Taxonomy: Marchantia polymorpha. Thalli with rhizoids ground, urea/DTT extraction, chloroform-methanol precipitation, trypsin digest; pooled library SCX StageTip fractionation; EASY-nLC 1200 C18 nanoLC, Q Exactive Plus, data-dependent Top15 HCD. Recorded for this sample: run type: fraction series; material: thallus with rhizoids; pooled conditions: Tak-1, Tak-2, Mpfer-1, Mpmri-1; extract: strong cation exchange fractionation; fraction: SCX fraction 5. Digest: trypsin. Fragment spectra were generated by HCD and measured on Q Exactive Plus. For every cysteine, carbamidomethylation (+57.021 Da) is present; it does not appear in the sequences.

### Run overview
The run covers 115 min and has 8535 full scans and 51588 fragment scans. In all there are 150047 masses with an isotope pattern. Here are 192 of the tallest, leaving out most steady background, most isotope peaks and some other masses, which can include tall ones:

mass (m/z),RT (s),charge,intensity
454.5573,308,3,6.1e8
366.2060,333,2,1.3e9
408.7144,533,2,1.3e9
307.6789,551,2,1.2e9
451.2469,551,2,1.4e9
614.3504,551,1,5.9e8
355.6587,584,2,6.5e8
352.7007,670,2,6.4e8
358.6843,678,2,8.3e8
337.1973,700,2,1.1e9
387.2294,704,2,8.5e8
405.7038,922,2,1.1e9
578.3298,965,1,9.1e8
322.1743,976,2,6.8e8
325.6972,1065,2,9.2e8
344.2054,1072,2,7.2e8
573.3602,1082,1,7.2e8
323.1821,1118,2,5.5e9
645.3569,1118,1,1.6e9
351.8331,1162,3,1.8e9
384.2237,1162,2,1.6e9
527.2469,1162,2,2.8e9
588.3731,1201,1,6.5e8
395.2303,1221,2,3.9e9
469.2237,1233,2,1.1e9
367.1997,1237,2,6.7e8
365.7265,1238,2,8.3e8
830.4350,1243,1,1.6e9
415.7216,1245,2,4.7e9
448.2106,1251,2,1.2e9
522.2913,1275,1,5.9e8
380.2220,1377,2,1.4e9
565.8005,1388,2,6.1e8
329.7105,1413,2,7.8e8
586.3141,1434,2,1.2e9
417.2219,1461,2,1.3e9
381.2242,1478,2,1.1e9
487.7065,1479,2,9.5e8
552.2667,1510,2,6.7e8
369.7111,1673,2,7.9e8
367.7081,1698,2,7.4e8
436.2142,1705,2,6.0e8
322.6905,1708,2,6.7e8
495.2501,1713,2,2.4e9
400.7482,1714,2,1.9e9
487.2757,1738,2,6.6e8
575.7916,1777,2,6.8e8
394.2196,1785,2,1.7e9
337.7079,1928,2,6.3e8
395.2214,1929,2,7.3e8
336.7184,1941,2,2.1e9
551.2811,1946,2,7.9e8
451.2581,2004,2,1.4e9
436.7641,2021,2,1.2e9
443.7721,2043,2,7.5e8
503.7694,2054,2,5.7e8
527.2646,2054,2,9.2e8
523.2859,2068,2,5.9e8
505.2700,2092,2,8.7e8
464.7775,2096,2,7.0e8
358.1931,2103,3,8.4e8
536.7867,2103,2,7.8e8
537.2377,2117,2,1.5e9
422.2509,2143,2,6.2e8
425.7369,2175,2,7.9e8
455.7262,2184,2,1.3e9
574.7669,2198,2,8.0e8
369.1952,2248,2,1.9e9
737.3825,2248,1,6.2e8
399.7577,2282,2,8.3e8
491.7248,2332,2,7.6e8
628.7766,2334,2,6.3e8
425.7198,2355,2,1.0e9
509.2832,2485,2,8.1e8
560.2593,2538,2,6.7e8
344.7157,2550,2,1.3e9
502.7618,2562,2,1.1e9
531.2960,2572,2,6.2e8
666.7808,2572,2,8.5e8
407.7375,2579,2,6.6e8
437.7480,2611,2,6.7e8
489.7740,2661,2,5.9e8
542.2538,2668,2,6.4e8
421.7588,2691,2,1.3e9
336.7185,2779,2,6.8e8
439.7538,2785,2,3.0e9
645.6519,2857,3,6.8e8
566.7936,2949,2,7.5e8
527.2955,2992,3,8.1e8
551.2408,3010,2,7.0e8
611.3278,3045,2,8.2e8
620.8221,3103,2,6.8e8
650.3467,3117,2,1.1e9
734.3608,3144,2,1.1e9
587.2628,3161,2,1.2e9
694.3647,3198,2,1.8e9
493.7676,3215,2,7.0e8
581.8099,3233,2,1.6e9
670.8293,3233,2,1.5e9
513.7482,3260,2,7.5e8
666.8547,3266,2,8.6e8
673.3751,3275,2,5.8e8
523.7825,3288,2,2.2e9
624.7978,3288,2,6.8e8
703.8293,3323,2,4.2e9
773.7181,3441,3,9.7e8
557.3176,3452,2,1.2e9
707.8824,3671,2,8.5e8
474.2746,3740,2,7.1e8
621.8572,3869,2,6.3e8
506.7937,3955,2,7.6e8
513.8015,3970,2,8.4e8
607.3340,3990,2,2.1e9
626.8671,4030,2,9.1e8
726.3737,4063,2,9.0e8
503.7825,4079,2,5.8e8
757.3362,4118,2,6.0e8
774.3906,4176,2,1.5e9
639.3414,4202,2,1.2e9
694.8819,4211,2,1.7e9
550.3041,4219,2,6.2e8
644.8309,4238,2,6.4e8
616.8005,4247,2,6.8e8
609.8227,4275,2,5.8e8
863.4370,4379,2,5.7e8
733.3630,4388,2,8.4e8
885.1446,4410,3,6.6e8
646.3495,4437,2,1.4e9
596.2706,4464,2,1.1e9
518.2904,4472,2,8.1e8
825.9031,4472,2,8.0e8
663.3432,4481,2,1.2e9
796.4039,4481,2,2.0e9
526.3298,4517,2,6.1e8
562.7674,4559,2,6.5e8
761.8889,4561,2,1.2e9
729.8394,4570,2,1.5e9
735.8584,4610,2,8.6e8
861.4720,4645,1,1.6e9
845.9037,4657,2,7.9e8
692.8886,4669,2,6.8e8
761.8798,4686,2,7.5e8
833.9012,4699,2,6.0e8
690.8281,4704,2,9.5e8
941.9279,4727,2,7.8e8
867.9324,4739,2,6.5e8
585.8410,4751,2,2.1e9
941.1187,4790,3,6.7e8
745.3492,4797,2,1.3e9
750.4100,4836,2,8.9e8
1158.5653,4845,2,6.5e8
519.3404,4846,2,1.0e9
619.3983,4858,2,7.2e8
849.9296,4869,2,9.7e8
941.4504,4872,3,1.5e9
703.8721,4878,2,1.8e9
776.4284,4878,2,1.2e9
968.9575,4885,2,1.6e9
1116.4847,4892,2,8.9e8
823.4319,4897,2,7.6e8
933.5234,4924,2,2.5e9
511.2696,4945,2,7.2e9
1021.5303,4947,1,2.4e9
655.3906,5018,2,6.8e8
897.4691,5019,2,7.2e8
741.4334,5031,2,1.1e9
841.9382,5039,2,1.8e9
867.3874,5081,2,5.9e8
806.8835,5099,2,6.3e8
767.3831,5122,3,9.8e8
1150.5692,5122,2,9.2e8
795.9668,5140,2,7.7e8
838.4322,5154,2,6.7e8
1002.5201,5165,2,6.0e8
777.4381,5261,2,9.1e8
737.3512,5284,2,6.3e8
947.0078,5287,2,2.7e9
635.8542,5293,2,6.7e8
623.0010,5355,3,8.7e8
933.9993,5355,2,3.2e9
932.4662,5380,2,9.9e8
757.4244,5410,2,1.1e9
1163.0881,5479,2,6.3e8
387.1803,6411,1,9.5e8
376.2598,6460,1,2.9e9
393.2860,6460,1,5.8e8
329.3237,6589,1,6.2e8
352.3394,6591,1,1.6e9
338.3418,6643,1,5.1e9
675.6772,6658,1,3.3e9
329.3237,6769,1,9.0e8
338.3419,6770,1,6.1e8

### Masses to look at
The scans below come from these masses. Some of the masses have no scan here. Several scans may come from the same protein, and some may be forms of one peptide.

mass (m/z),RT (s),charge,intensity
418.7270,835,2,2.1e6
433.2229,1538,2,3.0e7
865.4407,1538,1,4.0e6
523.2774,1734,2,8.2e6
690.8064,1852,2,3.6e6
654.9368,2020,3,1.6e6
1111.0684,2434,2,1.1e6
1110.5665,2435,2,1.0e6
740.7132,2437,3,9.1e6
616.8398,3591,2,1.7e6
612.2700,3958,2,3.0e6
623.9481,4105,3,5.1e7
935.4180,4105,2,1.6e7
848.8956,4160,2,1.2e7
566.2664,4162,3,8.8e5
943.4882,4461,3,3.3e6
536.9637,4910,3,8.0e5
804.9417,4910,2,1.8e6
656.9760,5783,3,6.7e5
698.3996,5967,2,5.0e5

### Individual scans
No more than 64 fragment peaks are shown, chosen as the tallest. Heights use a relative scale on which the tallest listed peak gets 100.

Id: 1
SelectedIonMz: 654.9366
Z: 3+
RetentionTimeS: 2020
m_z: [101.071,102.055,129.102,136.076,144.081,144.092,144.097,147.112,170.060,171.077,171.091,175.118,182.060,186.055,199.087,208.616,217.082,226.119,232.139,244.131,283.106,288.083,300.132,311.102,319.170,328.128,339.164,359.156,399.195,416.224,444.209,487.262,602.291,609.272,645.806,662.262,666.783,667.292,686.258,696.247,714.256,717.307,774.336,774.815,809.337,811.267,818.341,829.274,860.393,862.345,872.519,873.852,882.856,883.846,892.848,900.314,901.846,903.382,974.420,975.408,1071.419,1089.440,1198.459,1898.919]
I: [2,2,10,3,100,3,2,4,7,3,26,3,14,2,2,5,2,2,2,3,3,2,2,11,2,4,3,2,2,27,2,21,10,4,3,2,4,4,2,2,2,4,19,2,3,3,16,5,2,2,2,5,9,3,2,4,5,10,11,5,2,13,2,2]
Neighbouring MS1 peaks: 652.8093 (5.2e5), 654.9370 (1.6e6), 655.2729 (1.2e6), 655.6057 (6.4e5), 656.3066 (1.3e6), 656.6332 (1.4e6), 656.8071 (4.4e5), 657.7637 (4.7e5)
Proposed sequence: not identified

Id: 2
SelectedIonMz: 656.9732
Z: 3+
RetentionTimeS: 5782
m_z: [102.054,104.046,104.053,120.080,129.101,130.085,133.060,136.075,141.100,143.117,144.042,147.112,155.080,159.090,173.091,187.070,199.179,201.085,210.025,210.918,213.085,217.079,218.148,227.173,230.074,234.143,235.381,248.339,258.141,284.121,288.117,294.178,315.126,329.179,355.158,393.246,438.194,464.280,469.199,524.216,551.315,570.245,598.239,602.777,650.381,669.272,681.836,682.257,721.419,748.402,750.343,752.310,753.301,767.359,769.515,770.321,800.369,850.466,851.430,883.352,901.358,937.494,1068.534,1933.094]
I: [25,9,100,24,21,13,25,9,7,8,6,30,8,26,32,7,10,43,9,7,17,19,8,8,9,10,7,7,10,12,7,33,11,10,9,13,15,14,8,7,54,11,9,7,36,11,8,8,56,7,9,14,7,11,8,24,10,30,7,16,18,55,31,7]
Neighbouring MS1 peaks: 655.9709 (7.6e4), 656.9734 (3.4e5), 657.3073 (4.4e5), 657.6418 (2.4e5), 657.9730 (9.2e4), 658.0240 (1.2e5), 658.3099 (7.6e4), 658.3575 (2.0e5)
Proposed sequence: AENPDAATMMSEAVSAVFK (0.99)
Source protein: Tetratricopeptide SHNi-TPR domain-containing protein (AXG93_1520s1310, A0A176VHB6)
Peak identities: {"147.112": "y1 +K", "294.178": "y2 +F", "393.246": "y3 +V", "464.280": "y4 +A", "551.315": "y5 +S", "650.381": "y6 +V", "721.419": "y7 +A", "850.466": "y8 +E", "937.494": "y9 +S", "1068.534": "y10 +M", "201.085": "b2 +AE", "315.126": "b3 +N", "598.239": "b6 +PDA", "669.272": "b7 +A", "770.321": "b8 +T", "901.358": "b9 +M", "129.101": "y1-H2O", "130.085": "y1-NH3", "752.310": "b8-H2O", "753.301": "b8-NH3", "883.352": "b9-H2O", "173.091": "a2", "570.245": "a6", "187.070": "internal DA", "213.085": "internal PD", "217.079": "internal SE", "258.141": "internal AVS", "284.121": "internal PDA", "288.117": "internal SEA", "329.179": "internal AVSA", "355.158": "internal PDAA", "102.054": "immonium E", "104.053": "immonium M", "120.080": "immonium F"}

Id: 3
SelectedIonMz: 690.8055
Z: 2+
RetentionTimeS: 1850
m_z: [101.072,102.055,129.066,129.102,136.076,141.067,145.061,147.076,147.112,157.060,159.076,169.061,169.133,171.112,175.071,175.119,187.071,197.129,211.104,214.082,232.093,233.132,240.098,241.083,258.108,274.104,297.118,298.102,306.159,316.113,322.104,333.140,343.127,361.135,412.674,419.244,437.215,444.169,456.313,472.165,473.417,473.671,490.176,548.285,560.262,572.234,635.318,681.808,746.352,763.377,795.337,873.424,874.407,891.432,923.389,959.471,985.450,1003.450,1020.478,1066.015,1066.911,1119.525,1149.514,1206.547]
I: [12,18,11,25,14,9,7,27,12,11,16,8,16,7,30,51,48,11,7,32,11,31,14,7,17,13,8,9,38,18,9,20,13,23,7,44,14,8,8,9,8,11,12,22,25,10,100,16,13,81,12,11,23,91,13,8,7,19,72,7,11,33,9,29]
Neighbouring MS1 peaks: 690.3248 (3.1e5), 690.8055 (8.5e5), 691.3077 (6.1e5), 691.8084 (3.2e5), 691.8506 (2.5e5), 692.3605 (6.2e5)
Proposed sequence: SSGEEQQSELMR (0.99)
Source protein: (S)-coclaurine N-methyltransferase (AXG93_4461s1590, A0A176WPY3)
Peak identities: {"175.119": "y1 +R", "306.159": "y2 +M", "419.244": "y3 +L", "548.285": "y4 +E", "635.318": "y5 +S", "763.377": "y6 +Q", "891.432": "y7 +Q", "1020.478": "y8 +E", "1149.514": "y9 +E", "1206.547": "y10 +G", "175.071": "b2 +SS", "232.093": "b3 +G", "361.135": "b4 +E", "490.176": "b5 +E", "746.352": "y6-NH3", "873.424": "y7-H2O", "874.407": "y7-NH3", "437.215": "y7-H2O++", "1003.450": "y8-NH3", "157.060": "b2-H2O", "214.082": "b3-H2O", "343.127": "b4-H2O", "472.165": "b5-H2O", "147.076": "a2", "333.140": "a4", "145.061": "internal SG", "159.076": "internal GE-CO", "169.061": "internal GE-H2O", "187.071": "internal GE", "240.098": "internal EQ-H2O", "258.108": "internal EQ", "274.104": "internal SGE", "298.102": "internal GEE-H2O", "316.113": "internal GEE", "444.169": "internal GEEQ", "101.072": "immonium Q", "102.055": "immonium E"}

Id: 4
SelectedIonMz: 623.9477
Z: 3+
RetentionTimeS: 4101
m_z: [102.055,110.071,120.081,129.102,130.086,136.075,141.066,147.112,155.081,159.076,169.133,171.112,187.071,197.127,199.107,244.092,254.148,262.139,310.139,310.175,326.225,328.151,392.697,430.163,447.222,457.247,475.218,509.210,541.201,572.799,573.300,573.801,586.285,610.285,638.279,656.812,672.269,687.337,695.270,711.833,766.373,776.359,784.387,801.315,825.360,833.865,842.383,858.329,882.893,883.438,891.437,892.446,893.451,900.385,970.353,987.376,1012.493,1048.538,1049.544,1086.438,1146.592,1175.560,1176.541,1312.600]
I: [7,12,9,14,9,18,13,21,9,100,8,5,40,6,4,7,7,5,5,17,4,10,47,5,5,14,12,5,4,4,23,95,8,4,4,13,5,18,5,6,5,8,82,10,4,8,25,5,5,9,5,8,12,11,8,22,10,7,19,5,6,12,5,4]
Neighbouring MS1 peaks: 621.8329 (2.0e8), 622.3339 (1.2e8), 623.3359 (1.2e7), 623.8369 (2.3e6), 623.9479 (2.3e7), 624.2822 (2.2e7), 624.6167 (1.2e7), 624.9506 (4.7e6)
Proposed sequence: DANEQHYEVPTEFYK (0.99)
Source protein: (S)-coclaurine N-methyltransferase (AXG93_4461s1590, A0A176WPY3)
Peak identities: {"147.112": "y1 +K", "310.175": "y2 +Y", "457.247": "y3 +F", "586.285": "y4 +E", "687.337": "y5 +T", "784.387": "y6 +P", "392.697": "y6++", "1012.493": "y8 +EV", "1175.560": "y9 +Y", "1312.600": "y10 +H", "656.812": "y10++", "842.383": "y13++ +NEQ", "187.071": "b2 +DA", "695.270": "b6", "858.329": "b7 +Y", "987.376": "b8 +E", "1086.438": "b9 +V", "129.102": "y1-H2O", "130.086": "y1-NH3", "766.373": "y6-H2O", "711.833": "y11-H2O++", "776.359": "y12-H2O++", "833.865": "y13-NH3++", "970.353": "b8-NH3", "159.076": "a2", "169.133": "internal VP-CO", "171.112": "internal PT-CO", "197.127": "internal VP", "199.107": "internal PT", "244.092": "internal NE", "310.139": "internal PTE-H2O", "328.151": "internal PTE", "475.218": "internal PTEF", "509.210": "internal NEQH", "638.279": "internal PTEFY", "102.055": "immonium E", "110.071": "immonium H", "120.081": "immonium F", "136.075": "immonium Y"}

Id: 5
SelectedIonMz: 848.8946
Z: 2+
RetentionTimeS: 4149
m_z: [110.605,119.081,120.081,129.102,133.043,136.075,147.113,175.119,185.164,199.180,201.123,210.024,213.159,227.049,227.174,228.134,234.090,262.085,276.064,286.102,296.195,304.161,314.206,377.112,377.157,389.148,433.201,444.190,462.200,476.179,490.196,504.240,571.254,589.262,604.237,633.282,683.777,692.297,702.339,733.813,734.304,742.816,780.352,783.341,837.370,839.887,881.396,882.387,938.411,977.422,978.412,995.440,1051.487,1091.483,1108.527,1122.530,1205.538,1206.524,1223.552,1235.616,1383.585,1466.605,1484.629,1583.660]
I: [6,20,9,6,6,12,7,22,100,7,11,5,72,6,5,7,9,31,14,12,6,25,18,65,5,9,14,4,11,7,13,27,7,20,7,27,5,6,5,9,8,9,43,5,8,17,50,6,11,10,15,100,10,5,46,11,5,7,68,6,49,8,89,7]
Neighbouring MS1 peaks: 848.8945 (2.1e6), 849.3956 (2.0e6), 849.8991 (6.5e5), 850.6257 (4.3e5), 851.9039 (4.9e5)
Proposed sequence: IVTCDINTFEAEER (0.99)
Source protein: (S)-coclaurine N-methyltransferase (AXG93_4461s1590, A0A176WPY3)
Peak identities: {"175.119": "y1 +R", "304.161": "y2 +E", "433.201": "y3 +E", "504.240": "y4 +A", "633.282": "y5 +E", "780.352": "y6 +F", "881.396": "y7 +T", "995.440": "y8 +N", "1108.527": "y9 +I", "1223.552": "y10 +D", "1383.585": "y11 +C", "692.297": "y11++", "1484.629": "y12 +T", "742.816": "y12++", "213.159": "b2 +IV", "314.206": "b3 +T", "589.262": "b5 +CD", "702.339": "b6 +I", "977.422": "y8-H2O", "978.412": "y8-NH3", "1205.538": "y10-H2O", "1206.524": "y10-NH3", "683.777": "y11-NH3++", "1466.605": "y12-H2O", "733.813": "y12-H2O++", "734.304": "y12-NH3++", "783.341": "y13-H2O++", "296.195": "b3-H2O", "571.254": "b5-H2O", "185.164": "a2", "839.887": "prec-H2O++", "201.123": "internal VT", "228.134": "internal IN", "234.090": "internal TC-CO", "262.085": "internal TC", "276.064": "internal CD", "377.112": "internal TCD", "389.148": "internal CDI", "476.179": "internal VTCD", "490.196": "internal TCDI", "120.081": "immonium F", "133.043": "immonium C(cam)"}

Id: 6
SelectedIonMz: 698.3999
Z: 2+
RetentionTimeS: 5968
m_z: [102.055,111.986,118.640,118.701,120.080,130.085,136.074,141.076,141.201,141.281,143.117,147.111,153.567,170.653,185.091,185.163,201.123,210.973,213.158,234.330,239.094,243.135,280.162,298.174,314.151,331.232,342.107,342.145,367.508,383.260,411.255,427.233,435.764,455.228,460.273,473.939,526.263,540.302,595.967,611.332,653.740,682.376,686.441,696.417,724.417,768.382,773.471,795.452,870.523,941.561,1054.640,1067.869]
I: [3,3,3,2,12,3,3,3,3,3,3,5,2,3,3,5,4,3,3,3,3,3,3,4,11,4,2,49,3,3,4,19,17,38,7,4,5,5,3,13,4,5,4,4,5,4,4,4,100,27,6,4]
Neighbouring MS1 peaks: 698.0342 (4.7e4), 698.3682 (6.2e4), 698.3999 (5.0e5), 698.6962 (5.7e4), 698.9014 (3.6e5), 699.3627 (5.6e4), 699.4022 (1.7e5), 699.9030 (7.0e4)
Proposed sequence: (pyro)-QMVLAPSLLEALK (0.99)
Source protein: Tetratricopeptide SHNi-TPR domain-containing protein (AXG93_1520s1310, A0A176VHB6)
Peak identities: {"147.111": "y1 +K", "331.232": "y3 +AL", "460.273": "y4 +E", "686.441": "y6 +LL", "773.471": "y7 +S", "870.523": "y8 +P", "435.764": "y8++", "941.561": "y9 +A", "1054.640": "y10 +L", "342.145": "b3 +(pyro)-QMV", "455.228": "b4 +L", "526.263": "b5 +A", "130.085": "y1-NH3", "314.151": "a3", "427.233": "a4", "185.091": "internal PS", "185.163": "internal VL-CO", "201.123": "internal SL", "213.158": "internal VL", "280.162": "internal PSL-H2O", "298.174": "internal PSL", "411.255": "internal PSLL", "540.302": "internal PSLLE", "611.332": "internal PSLLEA", "102.055": "immonium E"}

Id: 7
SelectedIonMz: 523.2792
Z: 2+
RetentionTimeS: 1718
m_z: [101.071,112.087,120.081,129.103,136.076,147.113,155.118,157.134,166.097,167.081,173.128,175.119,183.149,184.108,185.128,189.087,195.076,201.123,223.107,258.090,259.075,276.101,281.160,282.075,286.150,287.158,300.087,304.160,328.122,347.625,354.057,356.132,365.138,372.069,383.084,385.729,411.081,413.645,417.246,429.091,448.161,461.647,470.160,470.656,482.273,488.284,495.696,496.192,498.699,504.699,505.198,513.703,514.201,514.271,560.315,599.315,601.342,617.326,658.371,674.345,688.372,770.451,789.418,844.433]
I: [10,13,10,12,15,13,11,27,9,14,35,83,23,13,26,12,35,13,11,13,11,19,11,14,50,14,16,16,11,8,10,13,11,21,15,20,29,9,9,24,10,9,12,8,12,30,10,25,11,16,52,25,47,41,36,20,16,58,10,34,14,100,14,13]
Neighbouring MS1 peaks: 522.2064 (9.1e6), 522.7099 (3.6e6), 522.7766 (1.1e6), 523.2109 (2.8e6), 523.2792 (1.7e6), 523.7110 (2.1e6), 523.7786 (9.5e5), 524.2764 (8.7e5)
Proposed sequence: QM(ox)PIAVNTR (0.75); other (0.25)
Source protein: (S)-coclaurine N-methyltransferase (AXG93_4461s1590, A0A176WPY3), if the peptide is right
Peak identities: {"175.119": "y1 +R", "560.315": "y5", "770.451": "y7 +PI", "385.729": "y7++", "276.101": "b2 +QM(ox)", "258.090": "b2-H2O", "259.075": "b2-NH3", "101.071": "a1", "514.271": "prec-H2O++", "112.087": "immonium R-NH3"}

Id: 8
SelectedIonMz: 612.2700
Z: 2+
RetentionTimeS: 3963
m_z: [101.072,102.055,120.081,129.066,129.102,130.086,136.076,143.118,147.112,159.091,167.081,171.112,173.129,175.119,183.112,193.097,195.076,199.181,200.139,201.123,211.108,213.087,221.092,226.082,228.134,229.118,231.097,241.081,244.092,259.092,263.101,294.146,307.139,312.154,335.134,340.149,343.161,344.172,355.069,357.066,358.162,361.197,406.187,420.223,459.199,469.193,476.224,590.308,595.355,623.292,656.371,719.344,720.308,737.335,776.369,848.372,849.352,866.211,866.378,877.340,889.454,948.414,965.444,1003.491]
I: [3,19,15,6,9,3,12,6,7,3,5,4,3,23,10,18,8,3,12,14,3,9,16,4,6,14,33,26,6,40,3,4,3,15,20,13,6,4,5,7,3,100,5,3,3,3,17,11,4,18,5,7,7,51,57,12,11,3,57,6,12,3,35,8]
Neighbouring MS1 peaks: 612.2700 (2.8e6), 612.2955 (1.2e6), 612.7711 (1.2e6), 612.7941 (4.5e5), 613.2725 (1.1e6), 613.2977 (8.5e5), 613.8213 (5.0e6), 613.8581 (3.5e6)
Proposed sequence: EEVENFDWR (0.99)
Source protein: Glycosyltransferase subfamily 4-like N-terminal domain-containing protein (AXG93_3384s1100, A0A176WHK7)
Peak identities: {"175.119": "y1 +R", "361.197": "y2 +W", "476.224": "y3 +D", "623.292": "y4 +F", "737.335": "y5 +N", "866.378": "y6 +E", "965.444": "y7 +V", "259.092": "b2 +EE", "358.162": "b3 +V", "344.172": "y2-NH3", "459.199": "y3-NH3", "720.308": "y5-NH3", "848.372": "y6-H2O", "849.352": "y6-NH3", "948.414": "y7-NH3", "241.081": "b2-H2O", "340.149": "b3-H2O", "469.193": "b4-H2O", "102.055": "a1", "231.097": "a2", "201.123": "internal EV-CO", "211.108": "internal EV-H2O", "226.082": "internal EN-H2O", "229.118": "internal EV", "244.092": "internal EN", "263.101": "internal FD", "343.161": "internal VEN", "120.081": "immonium F", "159.091": "immonium W"}
Probably mixed in: GYNIGELAACR, charge 2, m/z 612.30; its peaks: b2 221.092, b3 335.134, y3 406.187, y5 590.308, y6 719.344, y7 776.369, y8 889.454, y9 1003.491

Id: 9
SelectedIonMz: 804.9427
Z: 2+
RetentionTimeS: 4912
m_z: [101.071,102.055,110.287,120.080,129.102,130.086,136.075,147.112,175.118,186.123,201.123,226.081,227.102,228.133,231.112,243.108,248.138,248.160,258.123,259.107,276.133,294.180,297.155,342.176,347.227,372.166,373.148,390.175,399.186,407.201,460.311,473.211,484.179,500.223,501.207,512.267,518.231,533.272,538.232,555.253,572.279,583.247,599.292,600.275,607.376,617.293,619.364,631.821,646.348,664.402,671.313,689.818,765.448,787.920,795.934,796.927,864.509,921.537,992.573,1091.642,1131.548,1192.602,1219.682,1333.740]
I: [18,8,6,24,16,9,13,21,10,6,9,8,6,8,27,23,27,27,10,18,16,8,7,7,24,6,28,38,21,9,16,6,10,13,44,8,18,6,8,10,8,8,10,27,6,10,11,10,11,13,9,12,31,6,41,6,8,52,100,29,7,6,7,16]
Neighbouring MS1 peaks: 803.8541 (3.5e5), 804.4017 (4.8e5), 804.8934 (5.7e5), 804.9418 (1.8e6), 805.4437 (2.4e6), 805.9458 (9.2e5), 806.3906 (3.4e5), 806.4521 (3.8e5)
Proposed sequence: QFNQVAGVTGFIVTK (0.99)
Source protein: SRP54-type proteins GTP-binding domain-containing protein (AXG93_2675s1060, A0A176VQK1)
Peak identities: {"147.112": "y1 +K", "248.160": "y2 +T", "347.227": "y3 +V", "460.311": "y4 +I", "607.376": "y5 +F", "664.402": "y6 +G", "765.448": "y7 +T", "864.509": "y8 +V", "921.537": "y9 +G", "992.573": "y10 +A", "1091.642": "y11 +V", "1333.740": "y13 +NQ", "276.133": "b2 +QF", "390.175": "b3 +N", "518.231": "b4 +Q", "617.293": "b5 +V", "129.102": "y1-H2O", "130.086": "y1-NH3", "258.123": "b2-H2O", "259.107": "b2-NH3", "372.166": "b3-H2O", "373.148": "b3-NH3", "500.223": "b4-H2O", "501.207": "b4-NH3", "599.292": "b5-H2O", "600.275": "b5-NH3", "671.313": "b6-NH3", "1131.548": "b11-H2O", "101.071": "a1", "248.138": "a2", "795.934": "prec-H2O++", "201.123": "internal VT", "228.133": "internal QV", "243.108": "internal NQ", "342.176": "internal NQV", "120.080": "immonium F"}

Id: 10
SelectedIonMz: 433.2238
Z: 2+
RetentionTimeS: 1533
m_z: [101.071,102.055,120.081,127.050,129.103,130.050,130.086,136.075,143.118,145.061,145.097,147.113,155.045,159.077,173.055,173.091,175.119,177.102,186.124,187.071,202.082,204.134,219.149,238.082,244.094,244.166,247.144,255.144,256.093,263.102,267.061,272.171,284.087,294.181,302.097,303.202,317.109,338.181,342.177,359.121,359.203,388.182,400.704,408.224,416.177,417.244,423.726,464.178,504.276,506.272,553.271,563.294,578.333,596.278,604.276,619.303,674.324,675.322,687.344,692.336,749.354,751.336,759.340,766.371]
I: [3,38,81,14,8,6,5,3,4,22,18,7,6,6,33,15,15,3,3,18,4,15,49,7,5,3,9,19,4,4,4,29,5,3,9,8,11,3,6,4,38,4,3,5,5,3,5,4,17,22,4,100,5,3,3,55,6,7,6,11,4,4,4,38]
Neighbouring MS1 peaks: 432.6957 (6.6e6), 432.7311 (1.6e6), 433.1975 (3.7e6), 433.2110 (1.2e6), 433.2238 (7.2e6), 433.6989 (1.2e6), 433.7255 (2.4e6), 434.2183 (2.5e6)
Proposed sequence: VFDSNVGK (0.99)
Source protein: FK506-binding protein (AXG93_3719s1300, A0A176VMF6)
Peak identities: {"147.113": "y1 +K", "204.134": "y2 +G", "303.202": "y3 +V", "417.244": "y4 +N", "504.276": "y5 +S", "619.303": "y6 +D", "766.371": "y7 +F", "247.144": "b2 +VF", "129.103": "y1-H2O", "130.086": "y1-NH3", "186.124": "y2-H2O", "749.354": "y7-NH3", "219.149": "a2", "317.109": "internal DSN", "416.177": "internal DSNV", "464.178": "internal FDSN", "120.081": "immonium F"}
Probably mixed in: DGEGFSPR, charge 2, m/z 432.70; its peaks: b2 173.055, y1 175.119, y2 272.171, b3 302.097, b4 359.121, y3 359.203, y4 506.272, y5 563.294, y6 692.336

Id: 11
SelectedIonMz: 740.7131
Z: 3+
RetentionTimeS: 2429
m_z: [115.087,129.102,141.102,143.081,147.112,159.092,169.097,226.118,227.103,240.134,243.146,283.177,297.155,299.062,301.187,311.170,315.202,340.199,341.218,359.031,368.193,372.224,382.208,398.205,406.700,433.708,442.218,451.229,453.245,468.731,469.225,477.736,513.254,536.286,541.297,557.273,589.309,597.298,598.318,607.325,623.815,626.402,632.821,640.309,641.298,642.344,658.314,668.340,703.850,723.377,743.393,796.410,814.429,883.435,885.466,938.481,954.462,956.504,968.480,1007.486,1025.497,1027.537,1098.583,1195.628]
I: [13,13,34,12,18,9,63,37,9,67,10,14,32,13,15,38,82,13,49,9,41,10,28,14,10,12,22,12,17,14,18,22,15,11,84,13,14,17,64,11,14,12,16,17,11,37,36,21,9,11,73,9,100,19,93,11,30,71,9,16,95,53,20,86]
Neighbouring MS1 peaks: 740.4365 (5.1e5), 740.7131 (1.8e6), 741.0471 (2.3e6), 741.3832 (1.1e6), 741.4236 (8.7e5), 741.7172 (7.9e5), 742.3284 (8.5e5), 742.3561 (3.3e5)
Proposed sequence: NKDAQTPGAAAPAAAAATTPEPAK (0.99)
Source protein: FK506-binding protein (AXG93_3719s1300, A0A176VMF6)
Peak identities: {"147.112": "y1 +K", "315.202": "y3 +PA", "541.297": "y5 +PE", "642.344": "y6 +T", "743.393": "y7 +T", "814.429": "y8 +A", "885.466": "y9 +A", "956.504": "y10 +A", "1027.537": "y11 +A", "1098.583": "y12 +A", "1195.628": "y13 +P", "598.318": "y13++", "243.146": "b2 +NK", "557.273": "b5 +DAQ", "658.314": "b6 +T", "406.700": "b8++ +PG", "883.435": "b9 +A", "442.218": "b9++", "954.462": "b10 +A", "477.736": "b10++", "1025.497": "b11 +A", "513.254": "b11++", "597.298": "b13++ +PA", "632.821": "b14++ +A", "668.340": "b15++ +A", "703.850": "b16++ +A", "129.102": "y1-H2O", "796.410": "y8-H2O", "938.481": "y10-H2O", "589.309": "y13-H2O++", "226.118": "b2-NH3", "640.309": "b6-H2O", "641.298": "b6-NH3", "433.708": "b9-NH3++", "468.731": "b10-H2O++", "469.225": "b10-NH3++", "1007.486": "b11-H2O", "623.815": "b14-H2O++", "115.087": "internal AA-CO", "141.102": "internal AP-CO", "143.081": "internal AA", "169.097": "internal AP", "227.103": "internal PE", "240.134": "internal AAP", "297.155": "internal PGAA", "311.170": "internal AAAP", "368.193": "internal PGAAA", "382.208": "internal PAAAA", "398.205": "internal AQTP", "453.245": "internal PAAAAA"}

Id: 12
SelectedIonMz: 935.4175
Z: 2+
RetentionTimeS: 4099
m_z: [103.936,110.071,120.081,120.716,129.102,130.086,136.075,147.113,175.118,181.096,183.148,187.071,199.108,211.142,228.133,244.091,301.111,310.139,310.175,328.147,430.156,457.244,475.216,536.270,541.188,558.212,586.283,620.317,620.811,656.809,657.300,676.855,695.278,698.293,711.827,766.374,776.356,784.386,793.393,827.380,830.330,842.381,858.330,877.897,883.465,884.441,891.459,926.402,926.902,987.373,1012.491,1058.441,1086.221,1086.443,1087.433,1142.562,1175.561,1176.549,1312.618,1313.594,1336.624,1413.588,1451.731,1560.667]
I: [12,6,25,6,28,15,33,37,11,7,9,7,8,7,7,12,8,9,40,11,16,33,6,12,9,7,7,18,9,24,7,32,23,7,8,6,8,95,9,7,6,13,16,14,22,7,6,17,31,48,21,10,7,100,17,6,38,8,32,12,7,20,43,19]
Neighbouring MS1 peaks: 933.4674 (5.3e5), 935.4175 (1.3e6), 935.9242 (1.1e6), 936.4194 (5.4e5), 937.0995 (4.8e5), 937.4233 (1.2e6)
Same neutral mass as scan 4, at another charge and at about the same time. Recurring here: that scan's y3, y4, y6, y8, y9, y10, y10++ and y13++.
Proposed sequence: DANEQHYEVPTEFYK (0.99)
Source protein: (S)-coclaurine N-methyltransferase (AXG93_4461s1590, A0A176WPY3)
Peak identities: {"147.113": "y1 +K", "310.175": "y2 +Y", "457.244": "y3 +F", "586.283": "y4 +E", "784.386": "y6 +PT", "883.465": "y7 +V", "1012.491": "y8 +E", "1175.561": "y9 +Y", "1312.618": "y10 +H", "656.809": "y10++", "842.381": "y13++ +NEQ", "877.897": "y14++ +A", "187.071": "b2 +DA", "301.111": "b3 +N", "430.156": "b4 +E", "558.212": "b5 +Q", "695.278": "b6 +H", "858.330": "b7 +Y", "987.373": "b8 +E", "1086.443": "b9 +V", "1413.588": "b12 +PTE", "1560.667": "b13 +F", "129.102": "y1-H2O", "130.086": "y1-NH3", "766.374": "y6-H2O", "711.827": "y11-H2O++", "776.356": "y12-H2O++", "541.188": "b5-NH3", "698.293": "b12-H2O++", "926.402": "prec-H2O++", "926.902": "prec-NH3++", "181.096": "internal PT-H2O", "199.108": "internal PT", "244.091": "internal NE", "310.139": "internal PTE-H2O", "328.147": "internal PTE", "475.216": "internal PTEF", "110.071": "immonium H", "120.081": "immonium F", "136.075": "immonium Y"}

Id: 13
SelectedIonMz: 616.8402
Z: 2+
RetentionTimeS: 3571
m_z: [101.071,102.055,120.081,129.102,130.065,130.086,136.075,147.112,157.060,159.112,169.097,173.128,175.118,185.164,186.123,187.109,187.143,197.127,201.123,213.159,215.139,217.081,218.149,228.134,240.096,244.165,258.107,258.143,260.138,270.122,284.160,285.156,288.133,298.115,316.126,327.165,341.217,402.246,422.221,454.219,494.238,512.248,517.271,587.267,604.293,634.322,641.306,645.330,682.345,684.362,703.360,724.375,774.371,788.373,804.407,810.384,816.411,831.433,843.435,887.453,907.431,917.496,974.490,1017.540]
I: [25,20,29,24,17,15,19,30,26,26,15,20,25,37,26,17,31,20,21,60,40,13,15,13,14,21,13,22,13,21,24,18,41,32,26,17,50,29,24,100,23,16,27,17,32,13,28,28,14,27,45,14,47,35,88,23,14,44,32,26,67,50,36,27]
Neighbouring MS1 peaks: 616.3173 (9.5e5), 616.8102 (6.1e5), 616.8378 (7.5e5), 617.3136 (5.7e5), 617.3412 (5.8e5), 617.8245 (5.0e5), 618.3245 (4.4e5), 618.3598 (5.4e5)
Proposed sequence: LTSVFGGAASPPK selected as M+1 (0.80); other (0.20)
Source protein: Phosphoribulokinase (AXG93_4225s1160, A0A176WTE0), if the peptide is right
Peak identities: {"147.112": "y1 +K", "244.165": "y2 +P", "341.217": "y3 +P", "684.362": "y8", "831.433": "y9 +F", "1017.540": "y11 +SV", "215.139": "b2 +LT", "129.102": "y1-H2O", "130.086": "y1-NH3", "197.127": "b2-H2O", "284.160": "b3-H2O", "187.143": "a2", "120.081": "immonium F"}

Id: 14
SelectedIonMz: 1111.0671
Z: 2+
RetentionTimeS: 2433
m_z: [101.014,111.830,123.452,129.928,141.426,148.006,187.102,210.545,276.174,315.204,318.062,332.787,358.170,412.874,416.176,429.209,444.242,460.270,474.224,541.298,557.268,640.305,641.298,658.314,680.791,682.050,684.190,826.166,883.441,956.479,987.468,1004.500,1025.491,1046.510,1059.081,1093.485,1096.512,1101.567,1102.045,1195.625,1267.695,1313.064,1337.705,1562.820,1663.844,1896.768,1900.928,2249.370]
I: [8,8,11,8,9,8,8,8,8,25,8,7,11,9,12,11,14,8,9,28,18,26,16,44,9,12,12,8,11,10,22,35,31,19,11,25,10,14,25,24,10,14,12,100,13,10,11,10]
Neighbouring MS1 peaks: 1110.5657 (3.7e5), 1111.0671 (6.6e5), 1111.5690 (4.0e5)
Proposed sequence: NKDAQTPGAAAPAAAAATTPEPAK selected as M+1 (0.90)
Source protein: FK506-binding protein (AXG93_3719s1300, A0A176VMF6)
Peak identities: {"315.204": "y3 +PAK", "444.242": "y4 +E", "541.298": "y5 +P", "1195.625": "y13", "1337.705": "y15 +AA", "1562.820": "y18 +PGA", "1663.844": "y19 +T", "358.170": "b3 +NKD", "429.209": "b4 +A", "557.268": "b5 +Q", "658.314": "b6 +T", "883.441": "b9 +PGA", "1025.491": "b11 +AA", "640.305": "b6-H2O", "641.298": "b6-NH3", "1101.567": "prec-H2O++", "1102.045": "prec-NH3++", "416.176": "internal DAQT"}

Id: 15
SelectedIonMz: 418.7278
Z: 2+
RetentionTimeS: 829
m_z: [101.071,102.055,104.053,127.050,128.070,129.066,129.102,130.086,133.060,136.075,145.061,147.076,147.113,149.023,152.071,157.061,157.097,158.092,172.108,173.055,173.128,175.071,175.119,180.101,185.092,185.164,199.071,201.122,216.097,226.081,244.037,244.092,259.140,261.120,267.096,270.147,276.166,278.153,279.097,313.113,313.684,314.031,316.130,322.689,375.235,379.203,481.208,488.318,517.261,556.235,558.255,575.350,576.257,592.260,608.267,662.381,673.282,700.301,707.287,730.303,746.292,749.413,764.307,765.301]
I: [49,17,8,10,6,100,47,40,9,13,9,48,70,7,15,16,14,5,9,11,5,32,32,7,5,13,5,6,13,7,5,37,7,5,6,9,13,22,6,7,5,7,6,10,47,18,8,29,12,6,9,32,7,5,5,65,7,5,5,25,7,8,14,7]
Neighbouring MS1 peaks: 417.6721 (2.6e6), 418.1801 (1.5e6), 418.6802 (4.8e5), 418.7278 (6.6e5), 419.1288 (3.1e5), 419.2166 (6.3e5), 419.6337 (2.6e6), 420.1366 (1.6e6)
Proposed sequence: SSSSIVTR (0.99)
Source protein: C-type lectin domain-containing protein (MARPO_3122s0001, A0A2R6VXK9)
Peak identities: {"175.119": "y1 +R", "276.166": "y2 +T", "375.235": "y3 +V", "488.318": "y4 +I", "575.350": "y5 +S", "662.381": "y6 +S", "749.413": "y7 +S", "175.071": "b2 +SS", "158.092": "y1-NH3", "259.140": "y2-NH3", "322.689": "y6-H2O++", "157.061": "b2-H2O", "244.092": "b3-H2O", "147.076": "a2"}

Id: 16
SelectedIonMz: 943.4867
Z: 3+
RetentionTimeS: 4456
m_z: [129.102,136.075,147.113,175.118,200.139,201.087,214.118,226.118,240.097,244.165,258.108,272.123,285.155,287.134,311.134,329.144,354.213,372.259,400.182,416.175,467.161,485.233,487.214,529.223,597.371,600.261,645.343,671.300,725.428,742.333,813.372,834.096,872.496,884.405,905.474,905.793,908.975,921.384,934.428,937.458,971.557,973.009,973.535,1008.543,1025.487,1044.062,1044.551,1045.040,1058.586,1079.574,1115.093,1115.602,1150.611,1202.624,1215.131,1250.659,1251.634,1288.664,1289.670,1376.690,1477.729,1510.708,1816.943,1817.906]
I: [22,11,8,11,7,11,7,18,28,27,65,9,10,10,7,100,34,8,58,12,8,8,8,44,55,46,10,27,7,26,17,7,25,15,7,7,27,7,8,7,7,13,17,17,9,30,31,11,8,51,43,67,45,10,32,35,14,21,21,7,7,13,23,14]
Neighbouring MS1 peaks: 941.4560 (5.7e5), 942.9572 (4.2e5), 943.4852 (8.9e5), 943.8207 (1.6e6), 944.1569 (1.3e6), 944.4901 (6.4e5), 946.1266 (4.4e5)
Proposed sequence: (ac)-ASGAAEAAAAAKPIETSSSGSVFQPQKPK (0.99)
Source protein: Uncharacterized protein (Mp_1g08150, A0AAF6AMU6)
Peak identities: {"147.113": "y1 +K", "244.165": "y2 +P", "372.259": "y3 +K", "597.371": "y5 +PQ", "725.428": "y6 +Q", "872.496": "y7 +F", "971.557": "y8 +V", "1058.586": "y9 +S", "1289.670": "y12 +SSG", "645.343": "y12++", "1816.943": "y17", "908.975": "y17++", "973.009": "y18++ +K", "1008.543": "y19++ +A", "1044.062": "y20++ +A", "1079.574": "y21++ +A", "1115.093": "y22++ +A", "1150.611": "y23++ +A", "1215.131": "y24++ +E", "1250.659": "y25++ +A", "201.087": "b2 +(ac)-AS", "258.108": "b3 +G", "329.144": "b4 +A", "400.182": "b5 +A", "529.223": "b6 +E", "600.261": "b7 +A", "671.300": "b8 +A", "742.333": "b9 +A", "813.372": "b10 +A", "884.405": "b11 +A", "129.102": "y1-H2O", "240.097": "b3-H2O", "311.134": "b4-H2O", "200.139": "internal AK", "214.118": "internal AAA", "226.118": "internal QP", "272.123": "internal AAE", "285.155": "internal AAAA", "287.134": "internal SGAA", "354.213": "internal PQK", "1115.602": "y22++ iso1"}

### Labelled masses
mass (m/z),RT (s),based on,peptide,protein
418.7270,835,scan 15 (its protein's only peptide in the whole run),SSSSIVTR,C-type lectin domain-containing protein (A0A2R6VXK9) (rests on one peptide)
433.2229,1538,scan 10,VFDSNVGK,FK506-binding protein (A0A176VMF6)
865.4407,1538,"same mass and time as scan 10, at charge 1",VFDSNVGK,FK506-binding protein (A0A176VMF6)
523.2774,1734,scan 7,QM(ox)PIAVNTR (uncertain),"(S)-coclaurine N-methyltransferase (A0A176WPY3), if the peptide is right"
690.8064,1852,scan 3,SSGEEQQSELMR,(S)-coclaurine N-methyltransferase (A0A176WPY3)
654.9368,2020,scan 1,not assigned,-
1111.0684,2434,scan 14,NKDAQTPGAAAPAAAAATTPEPAK selected as M+1,FK506-binding protein (A0A176VMF6)
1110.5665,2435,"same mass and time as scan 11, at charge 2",NKDAQTPGAAAPAAAAATTPEPAK,FK506-binding protein (A0A176VMF6)
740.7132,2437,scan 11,NKDAQTPGAAAPAAAAATTPEPAK,FK506-binding protein (A0A176VMF6)
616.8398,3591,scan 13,LTSVFGGAASPPK selected as M+1 (uncertain),"Phosphoribulokinase (A0A176WTE0), if the peptide is right"
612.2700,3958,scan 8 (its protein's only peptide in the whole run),EEVENFDWR,Glycosyltransferase subfamily 4-like N-terminal domain-containing protein (A0A176WHK7) (rests on one peptide)
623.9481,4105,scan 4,DANEQHYEVPTEFYK,(S)-coclaurine N-methyltransferase (A0A176WPY3)
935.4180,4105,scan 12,DANEQHYEVPTEFYK,(S)-coclaurine N-methyltransferase (A0A176WPY3)
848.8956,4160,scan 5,IVTCDINTFEAEER,(S)-coclaurine N-methyltransferase (A0A176WPY3)
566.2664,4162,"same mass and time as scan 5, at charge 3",IVTCDINTFEAEER,(S)-coclaurine N-methyltransferase (A0A176WPY3)
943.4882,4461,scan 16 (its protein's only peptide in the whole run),(ac)-ASGAAEAAAAAKPIETSSSGSVFQPQKPK,Uncharacterized protein (A0AAF6AMU6) (rests on one peptide)
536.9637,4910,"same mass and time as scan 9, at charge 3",QFNQVAGVTGFIVTK,SRP54-type proteins GTP-binding domain-containing protein (A0A176VQK1)
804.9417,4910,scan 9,QFNQVAGVTGFIVTK,SRP54-type proteins GTP-binding domain-containing protein (A0A176VQK1)
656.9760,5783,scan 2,AENPDAATMMSEAVSAVFK,Tetratricopeptide SHNi-TPR domain-containing protein (A0A176VHB6)
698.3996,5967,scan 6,(pyro)-QMVLAPSLLEALK,Tetratricopeptide SHNi-TPR domain-containing protein (A0A176VHB6)

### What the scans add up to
- Scans 2 and 6: 2 peptides of Tetratricopeptide SHNi-TPR domain-containing protein (AXG93_1520s1310, A0A176VHB6). These scans cover residues 342-373 of its 455 residues.
- Scans 3, 4, 5 and 12: 3 peptides of (S)-coclaurine N-methyltransferase (AXG93_4461s1590, A0A176WPY3). These scans cover residues 48-59, 75-89 and 183-196 of its 355 residues. Scan 7 may belong here too.
- Scans 10, 11 and 14: 2 peptides of FK506-binding protein (AXG93_3719s1300, A0A176VMF6). These scans cover residues 299-322 and 411-418 of its 482 residues.